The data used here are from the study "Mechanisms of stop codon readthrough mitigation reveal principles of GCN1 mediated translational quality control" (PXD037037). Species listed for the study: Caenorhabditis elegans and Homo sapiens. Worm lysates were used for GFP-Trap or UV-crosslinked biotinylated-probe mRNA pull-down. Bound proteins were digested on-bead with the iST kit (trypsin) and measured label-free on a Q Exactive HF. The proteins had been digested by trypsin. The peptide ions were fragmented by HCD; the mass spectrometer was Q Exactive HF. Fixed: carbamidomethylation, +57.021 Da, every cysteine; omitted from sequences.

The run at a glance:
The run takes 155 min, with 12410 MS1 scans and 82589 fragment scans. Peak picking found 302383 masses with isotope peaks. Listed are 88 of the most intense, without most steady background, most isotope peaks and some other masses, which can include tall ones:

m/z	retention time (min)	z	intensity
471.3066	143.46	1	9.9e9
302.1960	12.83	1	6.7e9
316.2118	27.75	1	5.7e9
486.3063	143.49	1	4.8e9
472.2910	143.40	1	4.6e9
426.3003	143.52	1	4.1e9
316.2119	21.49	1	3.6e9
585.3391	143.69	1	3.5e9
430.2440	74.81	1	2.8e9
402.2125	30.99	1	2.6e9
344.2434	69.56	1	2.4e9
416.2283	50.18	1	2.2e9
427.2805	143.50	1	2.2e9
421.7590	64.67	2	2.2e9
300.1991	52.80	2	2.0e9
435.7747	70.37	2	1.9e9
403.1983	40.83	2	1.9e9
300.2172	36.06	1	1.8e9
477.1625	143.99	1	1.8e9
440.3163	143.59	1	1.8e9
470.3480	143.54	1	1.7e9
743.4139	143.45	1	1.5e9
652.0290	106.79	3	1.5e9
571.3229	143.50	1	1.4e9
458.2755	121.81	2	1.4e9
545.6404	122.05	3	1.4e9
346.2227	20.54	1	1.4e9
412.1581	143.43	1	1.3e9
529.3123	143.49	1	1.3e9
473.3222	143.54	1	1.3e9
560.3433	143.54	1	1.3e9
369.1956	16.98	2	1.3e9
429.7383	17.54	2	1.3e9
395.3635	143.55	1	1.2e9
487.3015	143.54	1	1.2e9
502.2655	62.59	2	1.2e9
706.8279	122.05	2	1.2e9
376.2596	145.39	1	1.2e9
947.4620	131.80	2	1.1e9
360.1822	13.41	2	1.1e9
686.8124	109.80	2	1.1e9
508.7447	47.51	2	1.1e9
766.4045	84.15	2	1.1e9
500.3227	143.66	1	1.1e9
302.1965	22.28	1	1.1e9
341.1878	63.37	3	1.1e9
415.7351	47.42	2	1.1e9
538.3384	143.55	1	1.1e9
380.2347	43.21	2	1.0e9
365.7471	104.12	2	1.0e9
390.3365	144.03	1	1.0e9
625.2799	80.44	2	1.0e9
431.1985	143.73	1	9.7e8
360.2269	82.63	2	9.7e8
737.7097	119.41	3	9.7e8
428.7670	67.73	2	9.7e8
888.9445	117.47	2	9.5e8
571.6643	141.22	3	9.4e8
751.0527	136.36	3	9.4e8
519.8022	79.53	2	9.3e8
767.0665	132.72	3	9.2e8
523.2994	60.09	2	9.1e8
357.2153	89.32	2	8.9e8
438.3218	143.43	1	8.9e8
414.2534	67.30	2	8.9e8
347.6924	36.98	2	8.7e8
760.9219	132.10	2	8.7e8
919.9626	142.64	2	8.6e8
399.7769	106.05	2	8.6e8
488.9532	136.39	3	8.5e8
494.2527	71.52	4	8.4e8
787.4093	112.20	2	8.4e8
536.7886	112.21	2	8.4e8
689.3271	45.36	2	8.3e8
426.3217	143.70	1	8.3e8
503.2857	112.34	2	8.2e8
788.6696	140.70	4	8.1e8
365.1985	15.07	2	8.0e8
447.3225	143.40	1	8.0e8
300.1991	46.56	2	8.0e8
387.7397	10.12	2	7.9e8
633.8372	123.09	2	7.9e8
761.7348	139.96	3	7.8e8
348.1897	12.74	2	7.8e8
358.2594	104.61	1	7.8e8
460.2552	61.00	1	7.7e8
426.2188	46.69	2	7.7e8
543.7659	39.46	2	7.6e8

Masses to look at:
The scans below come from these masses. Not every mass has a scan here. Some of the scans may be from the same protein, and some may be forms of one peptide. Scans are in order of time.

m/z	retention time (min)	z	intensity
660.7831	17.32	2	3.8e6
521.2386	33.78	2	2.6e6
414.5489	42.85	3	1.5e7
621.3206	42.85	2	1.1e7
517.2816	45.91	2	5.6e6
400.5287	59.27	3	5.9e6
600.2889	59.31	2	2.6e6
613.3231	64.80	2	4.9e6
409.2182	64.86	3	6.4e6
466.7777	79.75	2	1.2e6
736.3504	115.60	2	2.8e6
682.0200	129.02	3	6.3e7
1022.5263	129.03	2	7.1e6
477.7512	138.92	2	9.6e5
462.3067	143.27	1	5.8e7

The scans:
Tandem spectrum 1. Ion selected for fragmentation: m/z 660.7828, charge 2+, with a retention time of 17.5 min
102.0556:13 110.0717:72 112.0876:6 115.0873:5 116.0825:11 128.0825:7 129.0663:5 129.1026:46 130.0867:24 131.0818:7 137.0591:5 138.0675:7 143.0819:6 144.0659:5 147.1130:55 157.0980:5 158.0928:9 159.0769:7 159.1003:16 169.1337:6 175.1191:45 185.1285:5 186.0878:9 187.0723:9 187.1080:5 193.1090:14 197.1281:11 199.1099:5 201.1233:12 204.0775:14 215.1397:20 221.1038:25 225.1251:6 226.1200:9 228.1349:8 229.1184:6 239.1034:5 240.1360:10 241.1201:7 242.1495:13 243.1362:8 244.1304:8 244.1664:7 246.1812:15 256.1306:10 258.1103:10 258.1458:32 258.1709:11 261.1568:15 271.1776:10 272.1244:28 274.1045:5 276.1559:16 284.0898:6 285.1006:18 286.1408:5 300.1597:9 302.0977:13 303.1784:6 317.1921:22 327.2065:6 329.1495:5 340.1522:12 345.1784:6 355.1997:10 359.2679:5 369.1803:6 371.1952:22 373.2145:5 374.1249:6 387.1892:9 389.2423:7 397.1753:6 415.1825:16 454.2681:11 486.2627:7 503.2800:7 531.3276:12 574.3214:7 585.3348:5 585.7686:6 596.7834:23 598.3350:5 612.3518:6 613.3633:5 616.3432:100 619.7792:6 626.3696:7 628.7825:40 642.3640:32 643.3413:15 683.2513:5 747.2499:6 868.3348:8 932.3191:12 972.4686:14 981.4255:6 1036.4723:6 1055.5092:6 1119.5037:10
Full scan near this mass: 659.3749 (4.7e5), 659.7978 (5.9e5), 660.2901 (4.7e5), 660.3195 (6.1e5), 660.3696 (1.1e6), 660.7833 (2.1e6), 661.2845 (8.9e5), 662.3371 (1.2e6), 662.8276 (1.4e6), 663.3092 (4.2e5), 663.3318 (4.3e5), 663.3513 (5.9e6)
Candidate: HM(+15.99)GEM(+15.99)EANLEK (confident, 99%)
Source protein: V-type proton ATPase 116 kDa subunit a 3 (vha-6, G5EGP4)
Fragment ions: imm H = 110.07, y1 = 147.11, y1-H2O = 129.10, precursor-CH4SO++ = 628.78, y2-H2O = 258.15, b2-CH4SO = 221.10, y1-NH3 = 130.09, b2 = 285.10, y2 = 276.16, y9-CH4SO = 972.47, imm E = 102.06, b8 = 932.32, y10-CH4SO = 1119.50, y4-NH3 = 486.26, y4 = 503.28, y3 = 389.24, y5 = 574.32, y9 = 1036.47, b6++ = 374.12, b6 = 747.25, b6-CH4SO = 683.25

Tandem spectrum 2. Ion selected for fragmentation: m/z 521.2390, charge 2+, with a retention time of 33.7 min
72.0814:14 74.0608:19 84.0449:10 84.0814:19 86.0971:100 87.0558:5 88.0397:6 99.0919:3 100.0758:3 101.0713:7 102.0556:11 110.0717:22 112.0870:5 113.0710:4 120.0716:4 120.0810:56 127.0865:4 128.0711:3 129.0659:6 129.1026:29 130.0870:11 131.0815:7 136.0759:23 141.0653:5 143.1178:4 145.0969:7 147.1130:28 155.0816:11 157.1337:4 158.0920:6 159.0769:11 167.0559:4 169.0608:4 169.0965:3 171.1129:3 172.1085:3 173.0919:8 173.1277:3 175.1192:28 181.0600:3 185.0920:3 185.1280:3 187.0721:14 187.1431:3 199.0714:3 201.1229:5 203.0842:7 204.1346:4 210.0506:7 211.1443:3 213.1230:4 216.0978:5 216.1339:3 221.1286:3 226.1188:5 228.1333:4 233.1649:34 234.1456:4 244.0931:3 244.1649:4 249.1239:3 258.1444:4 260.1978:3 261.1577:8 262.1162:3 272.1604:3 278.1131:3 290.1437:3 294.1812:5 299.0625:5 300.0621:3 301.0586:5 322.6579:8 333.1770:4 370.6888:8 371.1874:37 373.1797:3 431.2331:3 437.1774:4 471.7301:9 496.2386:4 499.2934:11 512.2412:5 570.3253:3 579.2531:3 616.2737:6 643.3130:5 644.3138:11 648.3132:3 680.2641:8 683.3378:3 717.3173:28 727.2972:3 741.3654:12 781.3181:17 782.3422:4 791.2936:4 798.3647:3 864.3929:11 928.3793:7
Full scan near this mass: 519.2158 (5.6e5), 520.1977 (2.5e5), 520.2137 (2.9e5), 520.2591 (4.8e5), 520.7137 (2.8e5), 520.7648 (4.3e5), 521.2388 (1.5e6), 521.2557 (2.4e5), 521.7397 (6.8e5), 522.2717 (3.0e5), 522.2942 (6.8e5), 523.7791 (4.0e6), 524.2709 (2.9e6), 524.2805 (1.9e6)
Candidate: IFTNEM(+15.99)DR (confident, 99%)
Source protein: 3'-5' exonuclease crn-4 (crn-4, Q10905)
Fragment ions: imm L/I = 86.10, imm F = 120.08, a2 = 233.16, y1 = 175.12, y6-CH4SO = 717.32, imm T = 74.06, y6 = 781.32, imm E = 102.06, imm E-H2O = 84.04, y5 = 680.26, b2 = 261.16, y7 = 928.38, y1-NH3 = 158.09, imm D = 88.04, imm N = 87.06, precursor-H2O++ = 512.24, imm R-NH3 = 112.09, y3 = 437.18, y2 = 290.14, y3-CH4SO = 373.18

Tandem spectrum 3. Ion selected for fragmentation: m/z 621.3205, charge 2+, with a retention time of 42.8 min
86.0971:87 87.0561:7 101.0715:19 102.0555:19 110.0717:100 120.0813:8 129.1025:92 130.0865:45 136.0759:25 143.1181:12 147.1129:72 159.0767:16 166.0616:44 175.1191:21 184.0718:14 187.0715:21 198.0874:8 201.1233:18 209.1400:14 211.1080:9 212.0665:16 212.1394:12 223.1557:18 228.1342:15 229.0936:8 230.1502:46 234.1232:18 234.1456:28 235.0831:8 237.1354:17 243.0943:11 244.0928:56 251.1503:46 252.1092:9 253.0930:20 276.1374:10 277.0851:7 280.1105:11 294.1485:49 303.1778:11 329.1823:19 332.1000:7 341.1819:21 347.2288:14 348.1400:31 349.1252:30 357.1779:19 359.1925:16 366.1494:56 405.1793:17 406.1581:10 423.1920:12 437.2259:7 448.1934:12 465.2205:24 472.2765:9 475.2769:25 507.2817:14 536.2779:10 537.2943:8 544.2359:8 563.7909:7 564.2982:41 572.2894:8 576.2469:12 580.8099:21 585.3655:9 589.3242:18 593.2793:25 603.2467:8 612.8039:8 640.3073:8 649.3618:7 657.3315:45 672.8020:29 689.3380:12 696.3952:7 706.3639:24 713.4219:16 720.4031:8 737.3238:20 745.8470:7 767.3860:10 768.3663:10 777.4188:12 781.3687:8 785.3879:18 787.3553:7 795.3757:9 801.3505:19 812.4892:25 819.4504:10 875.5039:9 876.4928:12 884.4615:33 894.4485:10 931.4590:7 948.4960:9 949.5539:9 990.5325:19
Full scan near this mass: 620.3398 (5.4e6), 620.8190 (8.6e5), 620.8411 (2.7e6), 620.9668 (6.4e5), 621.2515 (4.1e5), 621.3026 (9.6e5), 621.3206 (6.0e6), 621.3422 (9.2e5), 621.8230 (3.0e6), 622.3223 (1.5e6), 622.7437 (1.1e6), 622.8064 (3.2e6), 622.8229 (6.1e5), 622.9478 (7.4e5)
Candidate: NNHVQLLEM(+15.99)K (confident, 99%)
Source protein: V-type proton ATPase 116 kDa subunit a 3 (vha-6, G5EGP4)
Fragment ions: imm H = 110.07, y1-H2O = 129.10, imm L/I = 86.10, y1 = 147.11, b3 = 366.15, y2 = 294.15, y2-CH4SO = 230.15, y1-NH3 = 130.09, y9++ = 564.30, b3-H2O = 348.14, b3-NH3 = 349.13, b5 = 593.28, y8-CH4SO++ = 475.28, y7-CH4SO = 812.49, b6 = 706.36, b4 = 465.22, imm Q = 101.07, imm E = 102.06, precursor-CH4SO++ = 589.32, y3-H2O = 405.18, y3-CH4SO = 359.19, y6-CH4SO = 713.42, b2-NH3 = 212.07, y8++ = 507.28, b4-NH3 = 448.19, b6-NH3 = 689.34, b5-NH3 = 576.25, y6 = 777.42, y3 = 423.19, y7 = 876.49, y4 = 536.28, b7 = 819.45, y2-H2O = 276.14, y4-CH4SO = 472.28, b8 = 948.50, y5-CH4SO = 585.37, y8-CH4SO = 949.55, b2 = 229.09, precursor-NH3++ = 612.80, y5 = 649.36, a4 = 437.23, b8-NH3 = 931.46, a1 = 87.06

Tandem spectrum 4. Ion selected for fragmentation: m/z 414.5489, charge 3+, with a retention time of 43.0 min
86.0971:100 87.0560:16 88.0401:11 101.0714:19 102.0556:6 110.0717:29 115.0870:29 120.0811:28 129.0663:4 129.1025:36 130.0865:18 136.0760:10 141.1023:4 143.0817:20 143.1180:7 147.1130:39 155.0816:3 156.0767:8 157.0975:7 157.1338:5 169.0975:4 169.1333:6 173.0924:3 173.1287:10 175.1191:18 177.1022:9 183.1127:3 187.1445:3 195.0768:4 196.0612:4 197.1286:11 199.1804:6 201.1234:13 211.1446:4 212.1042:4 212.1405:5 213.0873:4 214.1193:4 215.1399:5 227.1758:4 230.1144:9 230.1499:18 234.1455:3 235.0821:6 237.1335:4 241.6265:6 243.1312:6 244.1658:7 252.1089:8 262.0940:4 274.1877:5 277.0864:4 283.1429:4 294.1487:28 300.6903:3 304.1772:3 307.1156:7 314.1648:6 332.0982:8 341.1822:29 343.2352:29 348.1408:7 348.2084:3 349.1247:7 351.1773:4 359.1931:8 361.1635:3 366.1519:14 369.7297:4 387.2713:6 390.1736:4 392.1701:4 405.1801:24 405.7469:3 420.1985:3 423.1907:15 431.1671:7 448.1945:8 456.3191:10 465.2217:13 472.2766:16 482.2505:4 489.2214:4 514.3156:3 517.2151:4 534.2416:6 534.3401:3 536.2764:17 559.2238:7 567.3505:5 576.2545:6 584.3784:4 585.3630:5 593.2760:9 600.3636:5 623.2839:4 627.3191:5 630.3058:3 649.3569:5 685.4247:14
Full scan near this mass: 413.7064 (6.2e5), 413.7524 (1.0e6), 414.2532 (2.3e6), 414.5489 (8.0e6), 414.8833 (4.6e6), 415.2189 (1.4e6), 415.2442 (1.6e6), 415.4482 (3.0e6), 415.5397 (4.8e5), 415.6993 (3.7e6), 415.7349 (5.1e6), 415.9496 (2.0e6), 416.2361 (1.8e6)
The same neutral mass as scan 3, at another charge and at about the same time. Recurring here: that scan's b3, b4, b5, y1, y2, y3, y4 and y5.
Candidate: NNHVQLLEM(+15.99)K (probable, 95%)
Source protein: V-type proton ATPase 116 kDa subunit a 3 (vha-6, G5EGP4)
Fragment ions: imm L/I = 86.10, y1 = 147.11, y1-H2O = 129.10, imm H = 110.07, y2 = 294.15, y3-H2O = 405.18, imm Q = 101.07, y1-NH3 = 130.09, y2-CH4SO = 230.15, y4 = 536.28, y4-CH4SO = 472.28, a1 = 87.06, y3 = 423.19, b3 = 366.15, b4 = 465.22, b5 = 593.28, y3-CH4SO = 359.19, b4-NH3 = 448.19, b3-NH3 = 349.12, b3-H2O = 348.14, imm E = 102.06, b5-NH3 = 576.25, y5-CH4SO = 585.36, y5 = 649.36, NHV internal = 351.18

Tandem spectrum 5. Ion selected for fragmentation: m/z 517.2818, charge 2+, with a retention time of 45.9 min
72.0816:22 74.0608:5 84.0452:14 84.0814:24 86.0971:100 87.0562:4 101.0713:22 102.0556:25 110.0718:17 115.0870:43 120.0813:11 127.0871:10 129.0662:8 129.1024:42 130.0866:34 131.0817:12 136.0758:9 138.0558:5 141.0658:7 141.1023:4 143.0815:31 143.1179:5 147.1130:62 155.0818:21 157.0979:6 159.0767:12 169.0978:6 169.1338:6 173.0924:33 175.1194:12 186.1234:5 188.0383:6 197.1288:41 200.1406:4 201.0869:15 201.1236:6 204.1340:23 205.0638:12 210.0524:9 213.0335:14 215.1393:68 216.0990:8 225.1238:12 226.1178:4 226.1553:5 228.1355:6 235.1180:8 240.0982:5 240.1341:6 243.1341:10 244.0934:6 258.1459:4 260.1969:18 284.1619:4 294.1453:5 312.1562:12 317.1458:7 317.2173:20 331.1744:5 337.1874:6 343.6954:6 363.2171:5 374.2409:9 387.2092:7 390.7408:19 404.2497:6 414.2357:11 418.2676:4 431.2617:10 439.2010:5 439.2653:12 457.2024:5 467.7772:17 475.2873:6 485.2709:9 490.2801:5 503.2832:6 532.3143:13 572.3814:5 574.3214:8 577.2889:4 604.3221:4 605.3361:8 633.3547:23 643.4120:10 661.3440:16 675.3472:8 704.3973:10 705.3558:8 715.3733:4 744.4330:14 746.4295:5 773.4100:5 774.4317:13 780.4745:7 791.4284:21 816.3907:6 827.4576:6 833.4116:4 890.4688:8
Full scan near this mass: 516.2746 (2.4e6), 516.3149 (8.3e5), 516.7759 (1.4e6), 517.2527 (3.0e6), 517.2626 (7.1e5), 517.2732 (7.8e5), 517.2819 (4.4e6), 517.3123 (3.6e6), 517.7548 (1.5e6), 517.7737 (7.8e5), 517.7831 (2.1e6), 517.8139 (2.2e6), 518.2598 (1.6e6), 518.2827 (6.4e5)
Candidate: ELSATTNIGK (confident, 99%)
Source protein: 3'-5' exonuclease crn-4 (crn-4, Q10905)
Fragment ions: imm L/I = 86.10, a2 = 215.14, y1 = 147.11, y1-H2O = 129.10, y1-NH3 = 130.09, a1 = 102.06, imm K-NH3 = 84.08, y6 = 633.35, y2 = 204.13, y8 = 791.43, y3 = 317.22, imm E-H2O = 84.05, y5 = 532.31, b3-H2O = 312.16, b2-H2O = 225.12, y4-NH3 = 414.24, b2 = 243.13, y7 = 704.40, y4 = 431.26, TTN internal = 317.15, y8-H2O++ = 387.21, y7-H2O++ = 343.70, imm T = 74.06, y8-H2O = 773.41, y2-H2O = 186.12, imm N = 87.06, y5-NH3++ = 258.15
Probably co-isolated: VGPHAAQILK (2+), giving b2 = 157.10, y2 = 260.20, y5 = 572.38, y6 = 643.41, b7 = 661.34, b8 = 774.43, y7 = 780.47

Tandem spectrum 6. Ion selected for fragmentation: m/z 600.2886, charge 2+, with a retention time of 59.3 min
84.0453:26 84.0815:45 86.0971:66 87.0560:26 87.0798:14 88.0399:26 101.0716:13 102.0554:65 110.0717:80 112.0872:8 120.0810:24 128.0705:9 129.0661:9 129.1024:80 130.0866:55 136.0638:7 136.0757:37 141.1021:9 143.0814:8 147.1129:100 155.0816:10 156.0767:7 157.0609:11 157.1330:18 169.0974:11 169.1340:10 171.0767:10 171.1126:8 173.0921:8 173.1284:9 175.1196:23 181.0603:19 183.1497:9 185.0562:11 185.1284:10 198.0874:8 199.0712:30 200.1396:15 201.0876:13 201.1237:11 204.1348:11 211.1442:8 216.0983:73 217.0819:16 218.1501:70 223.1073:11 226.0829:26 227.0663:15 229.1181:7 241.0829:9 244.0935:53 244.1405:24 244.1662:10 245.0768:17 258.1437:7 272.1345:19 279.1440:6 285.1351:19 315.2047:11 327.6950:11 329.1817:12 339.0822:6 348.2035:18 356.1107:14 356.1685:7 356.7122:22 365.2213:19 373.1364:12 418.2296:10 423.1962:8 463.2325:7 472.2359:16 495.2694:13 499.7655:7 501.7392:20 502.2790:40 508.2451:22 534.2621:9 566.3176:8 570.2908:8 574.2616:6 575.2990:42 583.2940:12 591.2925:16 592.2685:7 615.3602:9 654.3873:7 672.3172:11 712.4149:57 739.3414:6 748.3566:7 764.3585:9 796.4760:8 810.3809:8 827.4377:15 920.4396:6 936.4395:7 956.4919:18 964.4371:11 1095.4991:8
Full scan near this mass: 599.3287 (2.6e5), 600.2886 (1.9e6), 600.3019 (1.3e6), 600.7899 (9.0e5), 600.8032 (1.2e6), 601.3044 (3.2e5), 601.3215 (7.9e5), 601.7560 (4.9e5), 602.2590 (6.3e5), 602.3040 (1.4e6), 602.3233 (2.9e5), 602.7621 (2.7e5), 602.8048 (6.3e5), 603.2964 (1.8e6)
Candidate: NEEDPIHFAK (confident, 99%)
Source protein: 3'-5' exonuclease crn-4 (crn-4, Q10905)
Fragment ions: y1 = 147.11, y1-H2O = 129.10, imm H = 110.07, a2 = 216.10, y2 = 218.15, imm L/I = 86.10, imm E = 102.06, y6 = 712.41, y1-NH3 = 130.09, b2 = 244.09, imm K-NH3 = 84.08, y4 = 502.28, a1 = 87.06, imm D = 88.04, imm E-H2O = 84.05, b2-H2O = 226.08, imm F = 120.08, y6++ = 356.71, y3 = 365.22, HF internal = 285.14, y8 = 956.49, PIH internal = 348.20, ED internal = 245.08, ED-CO internal = 217.08, y2-H2O = 200.14, y7 = 827.44, b2-NH3 = 227.07, b3-NH3 = 356.11, PIHF internal = 495.27, b3 = 373.14, y2-NH3 = 201.12, PI-CO internal = 183.15, y5 = 615.36, y9-H2O++ = 534.26, PI internal = 211.14, DPIH internal = 463.23

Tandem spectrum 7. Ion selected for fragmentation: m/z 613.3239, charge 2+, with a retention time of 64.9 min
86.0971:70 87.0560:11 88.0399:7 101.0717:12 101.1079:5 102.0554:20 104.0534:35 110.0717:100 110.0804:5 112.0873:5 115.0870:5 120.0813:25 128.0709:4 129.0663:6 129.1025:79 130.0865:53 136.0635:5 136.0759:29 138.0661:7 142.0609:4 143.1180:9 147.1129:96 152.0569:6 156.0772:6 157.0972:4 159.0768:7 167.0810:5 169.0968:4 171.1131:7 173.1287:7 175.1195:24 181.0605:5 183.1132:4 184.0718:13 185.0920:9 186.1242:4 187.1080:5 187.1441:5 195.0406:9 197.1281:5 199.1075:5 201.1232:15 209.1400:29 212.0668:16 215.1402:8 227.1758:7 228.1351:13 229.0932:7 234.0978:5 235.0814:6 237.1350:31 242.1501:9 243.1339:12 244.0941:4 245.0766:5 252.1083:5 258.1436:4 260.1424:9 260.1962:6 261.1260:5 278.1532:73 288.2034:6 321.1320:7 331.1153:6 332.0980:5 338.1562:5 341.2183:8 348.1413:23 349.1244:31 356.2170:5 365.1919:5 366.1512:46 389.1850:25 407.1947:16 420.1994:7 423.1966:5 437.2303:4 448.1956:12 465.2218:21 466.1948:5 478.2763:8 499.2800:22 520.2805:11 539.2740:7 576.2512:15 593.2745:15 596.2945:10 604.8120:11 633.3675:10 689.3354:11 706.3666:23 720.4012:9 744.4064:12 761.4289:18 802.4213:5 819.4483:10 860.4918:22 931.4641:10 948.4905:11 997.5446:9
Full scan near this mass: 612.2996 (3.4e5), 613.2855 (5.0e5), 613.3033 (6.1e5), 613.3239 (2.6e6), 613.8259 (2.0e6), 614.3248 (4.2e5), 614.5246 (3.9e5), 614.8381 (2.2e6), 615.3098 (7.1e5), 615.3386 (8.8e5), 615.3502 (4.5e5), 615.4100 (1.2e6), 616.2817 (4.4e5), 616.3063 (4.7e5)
Against scan 4, the neutral mass is about 15.99 Da lighter. Recurring here: that scan's b3, b4, b5 and y1. Moved by the same mass: scan 4's y2 to 278.15, y3 to 407.19, y4 to 520.28, y5 to 633.37.
Candidate: NNHVQLLEMK (confident, 99%)
Source protein: V-type proton ATPase 116 kDa subunit a 3 (vha-6, G5EGP4)
Fragment ions: imm H = 110.07, y1 = 147.11, y1-H2O = 129.10, y2 = 278.15, imm L/I = 86.10, y1-NH3 = 130.09, b3 = 366.15, imm M = 104.05, HV internal = 237.14, b3-NH3 = 349.12, HV-CO internal = 209.14, y3-H2O = 389.19, b6 = 706.37, b3-H2O = 348.14, y8++ = 499.28, y7 = 860.49, b4 = 465.22, imm E = 102.06, y6 = 761.43, b2-NH3 = 212.07, y3 = 407.19, b5 = 593.27, b5-NH3 = 576.25, VQ internal = 228.14, imm Q = 101.07, y6-NH3 = 744.41, b4-NH3 = 448.20, LE internal = 243.13, b8 = 948.49, precursor-NH3++ = 604.81, b6-NH3 = 689.34, y4 = 520.28, a1 = 87.06, b7 = 819.45, b8-NH3 = 931.46, y5 = 633.37, QL internal = 242.15, y2-H2O = 260.14, y8 = 997.54, HVQL internal = 478.28, VQL internal = 341.22, LE-CO internal = 215.14, b2 = 229.09, LL internal = 227.18, LLE internal = 356.22, b7-NH3 = 802.42, imm K = 101.11, HVQ internal = 365.19, y2-NH3 = 261.13, NH internal = 252.11, a3 = 338.16

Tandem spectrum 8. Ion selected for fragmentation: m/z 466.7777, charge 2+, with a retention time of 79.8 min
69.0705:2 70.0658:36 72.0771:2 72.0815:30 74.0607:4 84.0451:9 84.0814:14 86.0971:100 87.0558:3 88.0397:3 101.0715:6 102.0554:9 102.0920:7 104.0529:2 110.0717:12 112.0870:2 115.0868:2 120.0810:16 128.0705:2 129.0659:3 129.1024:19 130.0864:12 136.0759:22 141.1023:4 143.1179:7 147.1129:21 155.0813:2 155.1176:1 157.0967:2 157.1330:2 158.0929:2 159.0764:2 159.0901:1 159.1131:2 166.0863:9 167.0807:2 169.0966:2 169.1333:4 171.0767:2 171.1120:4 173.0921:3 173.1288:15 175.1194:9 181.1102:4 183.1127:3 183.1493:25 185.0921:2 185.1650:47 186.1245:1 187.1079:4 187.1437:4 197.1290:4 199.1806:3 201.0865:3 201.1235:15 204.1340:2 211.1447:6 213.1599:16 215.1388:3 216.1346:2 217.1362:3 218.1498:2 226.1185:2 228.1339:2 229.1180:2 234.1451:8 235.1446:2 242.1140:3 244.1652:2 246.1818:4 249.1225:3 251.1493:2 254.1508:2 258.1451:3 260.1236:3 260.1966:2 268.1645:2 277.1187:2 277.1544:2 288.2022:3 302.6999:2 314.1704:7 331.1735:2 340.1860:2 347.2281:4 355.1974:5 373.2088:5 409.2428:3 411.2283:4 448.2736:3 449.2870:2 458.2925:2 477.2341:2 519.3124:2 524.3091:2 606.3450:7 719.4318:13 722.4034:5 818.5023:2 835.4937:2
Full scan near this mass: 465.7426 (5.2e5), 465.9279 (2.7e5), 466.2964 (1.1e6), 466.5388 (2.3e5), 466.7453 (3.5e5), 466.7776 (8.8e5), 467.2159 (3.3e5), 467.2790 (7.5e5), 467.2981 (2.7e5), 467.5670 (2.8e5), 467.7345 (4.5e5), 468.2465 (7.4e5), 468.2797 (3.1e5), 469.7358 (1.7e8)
Candidate: PIEALYVK (likely, 80%)
Source protein: Methanethiol oxidase (semo-1, Q9XXF9), if the peptide is right
Fragment ions: imm L/I = 86.10, imm P = 70.07, imm V = 72.08, a2 = 183.15, imm Y = 136.08, y1 = 147.11, y1-H2O = 129.10, imm K-NH3 = 84.08, y1-NH3 = 130.09, imm E-H2O = 84.05, imm E = 102.06, IEA internal = 314.17, b2 = 211.14, y6 = 722.40, y2 = 246.18, b4 = 411.23, EA internal = 201.09, y3 = 409.24, EA-CO internal = 173.09, y7 = 835.49, EALY internal = 477.23, b3 = 340.19, LY internal = 277.15, b5 = 524.31

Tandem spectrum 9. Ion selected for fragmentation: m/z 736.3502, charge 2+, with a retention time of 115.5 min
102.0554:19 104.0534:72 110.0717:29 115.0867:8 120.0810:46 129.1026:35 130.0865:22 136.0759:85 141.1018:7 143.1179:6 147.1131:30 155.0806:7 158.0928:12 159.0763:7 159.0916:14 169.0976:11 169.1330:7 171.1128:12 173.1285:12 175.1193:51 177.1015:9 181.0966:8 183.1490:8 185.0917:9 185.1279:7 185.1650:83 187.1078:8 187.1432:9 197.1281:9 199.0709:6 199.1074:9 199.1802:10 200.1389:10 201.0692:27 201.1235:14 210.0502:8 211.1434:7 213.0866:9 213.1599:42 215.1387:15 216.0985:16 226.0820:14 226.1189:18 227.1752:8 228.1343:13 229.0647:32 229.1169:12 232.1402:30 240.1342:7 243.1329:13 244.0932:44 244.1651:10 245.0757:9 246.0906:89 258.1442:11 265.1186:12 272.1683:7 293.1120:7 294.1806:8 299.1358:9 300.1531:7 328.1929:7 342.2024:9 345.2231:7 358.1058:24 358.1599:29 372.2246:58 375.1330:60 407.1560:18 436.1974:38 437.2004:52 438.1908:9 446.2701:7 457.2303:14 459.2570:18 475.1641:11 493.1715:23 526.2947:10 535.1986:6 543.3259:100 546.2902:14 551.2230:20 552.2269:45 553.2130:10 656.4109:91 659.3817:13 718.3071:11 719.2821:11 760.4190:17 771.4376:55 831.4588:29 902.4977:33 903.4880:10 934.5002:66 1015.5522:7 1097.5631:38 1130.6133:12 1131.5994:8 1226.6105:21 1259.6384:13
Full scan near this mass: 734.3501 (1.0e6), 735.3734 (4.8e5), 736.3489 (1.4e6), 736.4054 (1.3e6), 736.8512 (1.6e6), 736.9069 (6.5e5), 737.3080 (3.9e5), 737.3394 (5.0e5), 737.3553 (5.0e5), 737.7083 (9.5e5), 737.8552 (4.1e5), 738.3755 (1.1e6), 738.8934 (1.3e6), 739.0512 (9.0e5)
Candidate: MNEYYDLPTIGR (confident, 99%)
Source protein: 3'-5' exonuclease crn-4 (crn-4, Q10905)
Fragment ions: y5 = 543.33, y6 = 656.41, b2 = 246.09, imm Y = 136.08, imm M = 104.05, y8 = 934.50, b3 = 375.13, y7 = 771.44, y1 = 175.12, y9 = 1097.56, b2-NH3 = 229.06, y2 = 232.14, b3-NH3 = 358.11, y10 = 1226.61, imm E = 102.06, NEY internal = 407.16, y1-NH3 = 158.09, y5-NH3 = 526.29, y3 = 345.22, y4 = 446.27
Probably co-isolated: VLEDLAATLSSPQK (2+), giving y1 = 147.11, b2 = 213.16, b3 = 342.20, y3 = 372.22, b4 = 457.23, y4 = 459.26, y5 = 546.29, y7 = 760.42, y8 = 831.46, y9 = 902.50, y11 = 1130.61

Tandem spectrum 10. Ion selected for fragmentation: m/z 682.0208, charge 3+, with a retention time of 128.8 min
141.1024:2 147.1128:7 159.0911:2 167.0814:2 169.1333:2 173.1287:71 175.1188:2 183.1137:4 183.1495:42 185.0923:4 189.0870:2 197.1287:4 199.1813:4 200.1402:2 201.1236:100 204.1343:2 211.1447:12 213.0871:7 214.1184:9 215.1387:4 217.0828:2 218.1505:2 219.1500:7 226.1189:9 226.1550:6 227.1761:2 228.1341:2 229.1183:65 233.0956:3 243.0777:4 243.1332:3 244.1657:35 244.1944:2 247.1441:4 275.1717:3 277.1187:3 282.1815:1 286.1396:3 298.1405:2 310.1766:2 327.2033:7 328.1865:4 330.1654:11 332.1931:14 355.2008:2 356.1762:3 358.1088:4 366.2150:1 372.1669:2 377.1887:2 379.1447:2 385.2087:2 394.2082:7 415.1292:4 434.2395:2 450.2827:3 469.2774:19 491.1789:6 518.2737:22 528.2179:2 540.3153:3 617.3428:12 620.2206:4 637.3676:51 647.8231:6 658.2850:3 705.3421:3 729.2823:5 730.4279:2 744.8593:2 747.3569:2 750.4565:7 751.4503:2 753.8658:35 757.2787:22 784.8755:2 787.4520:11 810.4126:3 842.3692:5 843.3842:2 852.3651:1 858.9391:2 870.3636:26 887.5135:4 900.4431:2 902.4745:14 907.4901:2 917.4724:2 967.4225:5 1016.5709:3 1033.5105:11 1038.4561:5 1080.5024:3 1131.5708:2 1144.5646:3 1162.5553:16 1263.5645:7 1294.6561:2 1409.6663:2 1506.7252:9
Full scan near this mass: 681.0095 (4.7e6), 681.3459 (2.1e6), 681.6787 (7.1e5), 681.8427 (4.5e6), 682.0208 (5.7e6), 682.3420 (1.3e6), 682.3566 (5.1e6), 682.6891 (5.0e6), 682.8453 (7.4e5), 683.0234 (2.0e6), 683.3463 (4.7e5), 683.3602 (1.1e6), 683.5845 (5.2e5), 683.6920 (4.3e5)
Candidate: DLVPIPDYDEHIPAPQPK (confident, 99%)
Source protein: V-type proton ATPase 116 kDa subunit a 3 (vha-6, G5EGP4)
Fragment ions: a2 = 201.12, b2 = 229.12, y6 = 637.37, PI-CO internal = 183.15, y13++ = 753.87, y2 = 244.17, PDYDEH internal = 757.28, y4 = 469.28, PI internal = 211.14, y13 = 1506.73, PQ internal = 226.12, PD internal = 213.09, PAPQ internal = 394.21, y1 = 147.11, y7 = 750.46, y2-H2O = 226.16, y11++ = 647.82, PDYD internal = 491.18, b3 = 328.19, PDYDE internal = 620.22, y8 = 887.51, VP internal = 197.13, PD-CO internal = 185.09, y9 = 1016.57, y5 = 540.32, y12++ = 705.34, y14++ = 810.41, y13-H2O++ = 744.86, y11 = 1294.66, y10 = 1131.57, y3-NH3 = 355.20, VP-CO internal = 169.13, y12 = 1409.67, y15++ = 858.94, b3-H2O = 310.18, IPA internal = 282.18
Probably co-isolated: SIEMDGLVWGGAK (2+), giving y2 = 218.15, y3 = 275.17, b3 = 330.17, y4 = 332.19, y5 = 518.27, y6 = 617.34, y7 = 730.43, y8 = 787.45, y9 = 902.47, y10 = 1033.51, y11 = 1162.56

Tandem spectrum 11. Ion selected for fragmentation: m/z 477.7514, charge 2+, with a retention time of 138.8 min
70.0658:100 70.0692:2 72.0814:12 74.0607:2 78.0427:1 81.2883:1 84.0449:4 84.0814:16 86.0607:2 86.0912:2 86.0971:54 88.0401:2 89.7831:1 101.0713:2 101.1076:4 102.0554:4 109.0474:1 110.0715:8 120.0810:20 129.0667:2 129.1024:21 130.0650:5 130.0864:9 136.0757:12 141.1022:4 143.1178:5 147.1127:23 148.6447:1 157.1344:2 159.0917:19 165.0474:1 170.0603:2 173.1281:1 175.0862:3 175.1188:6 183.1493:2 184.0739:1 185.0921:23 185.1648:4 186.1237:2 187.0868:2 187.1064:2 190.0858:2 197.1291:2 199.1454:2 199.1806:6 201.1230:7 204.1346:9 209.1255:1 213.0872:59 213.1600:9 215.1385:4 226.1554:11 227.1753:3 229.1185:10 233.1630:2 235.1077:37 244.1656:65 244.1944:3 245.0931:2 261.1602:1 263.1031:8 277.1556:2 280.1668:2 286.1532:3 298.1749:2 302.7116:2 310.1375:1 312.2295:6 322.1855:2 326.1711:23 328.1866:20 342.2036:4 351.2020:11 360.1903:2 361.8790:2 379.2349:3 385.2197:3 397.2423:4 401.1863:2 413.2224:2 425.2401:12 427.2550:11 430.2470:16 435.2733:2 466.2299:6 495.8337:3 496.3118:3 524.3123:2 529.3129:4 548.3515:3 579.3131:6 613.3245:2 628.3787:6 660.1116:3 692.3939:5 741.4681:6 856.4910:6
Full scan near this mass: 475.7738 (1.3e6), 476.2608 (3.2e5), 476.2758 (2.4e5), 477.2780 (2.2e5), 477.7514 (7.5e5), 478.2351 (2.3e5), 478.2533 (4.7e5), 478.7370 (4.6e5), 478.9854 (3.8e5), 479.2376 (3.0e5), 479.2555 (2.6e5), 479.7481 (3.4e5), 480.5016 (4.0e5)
Candidate: DFLIDFGK (confident, 99%)
Source protein: Methanethiol oxidase (semo-1, Q9XXF9)
Fragment ions: imm L/I = 86.10, a2 = 235.11, y1 = 147.11, y1-H2O = 129.10, imm F = 120.08, imm K-NH3 = 84.08, y3 = 351.20, y1-NH3 = 130.09, y2 = 204.13, b2 = 263.10, y5 = 579.31, y4 = 466.23, y6 = 692.39, LID internal = 342.20, imm K = 101.11, y2-H2O = 186.12, a1 = 88.04, b2-H2O = 245.09, y2-NH3 = 187.11

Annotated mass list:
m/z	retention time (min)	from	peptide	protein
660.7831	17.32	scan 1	HM(+15.99)GEM(+15.99)EANLEK	vha-6
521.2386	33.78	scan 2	IFTNEM(+15.99)DR	crn-4
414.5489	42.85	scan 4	NNHVQLLEM(+15.99)K	vha-6
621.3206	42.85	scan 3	NNHVQLLEM(+15.99)K	vha-6
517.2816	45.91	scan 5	ELSATTNIGK	crn-4
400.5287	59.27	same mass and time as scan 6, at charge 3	NEEDPIHFAK	crn-4
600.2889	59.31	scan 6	NEEDPIHFAK	crn-4
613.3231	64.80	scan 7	NNHVQLLEMK	vha-6
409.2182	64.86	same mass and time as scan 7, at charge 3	NNHVQLLEMK	vha-6
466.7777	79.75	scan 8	PIEALYVK (uncertain)	semo-1, if the peptide is right
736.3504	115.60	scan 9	MNEYYDLPTIGR	crn-4
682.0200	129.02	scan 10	DLVPIPDYDEHIPAPQPK	vha-6
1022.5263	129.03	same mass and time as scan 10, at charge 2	DLVPIPDYDEHIPAPQPK	vha-6
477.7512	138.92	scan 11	DFLIDFGK	semo-1
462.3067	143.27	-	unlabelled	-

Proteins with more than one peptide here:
- Scans 1, 3, 4, 7 and 10: 3 peptides of V-type proton ATPase 116 kDa subunit a 3 (vha-6, G5EGP4). These scans cover residues 75-103 and 120-129 of its 865 residues.
- Scans 2, 5, 6 and 9: 4 peptides of 3'-5' exonuclease crn-4 (crn-4, Q10905). These scans cover residues 144-151, 156-177 and 284-293 of its 298 residues.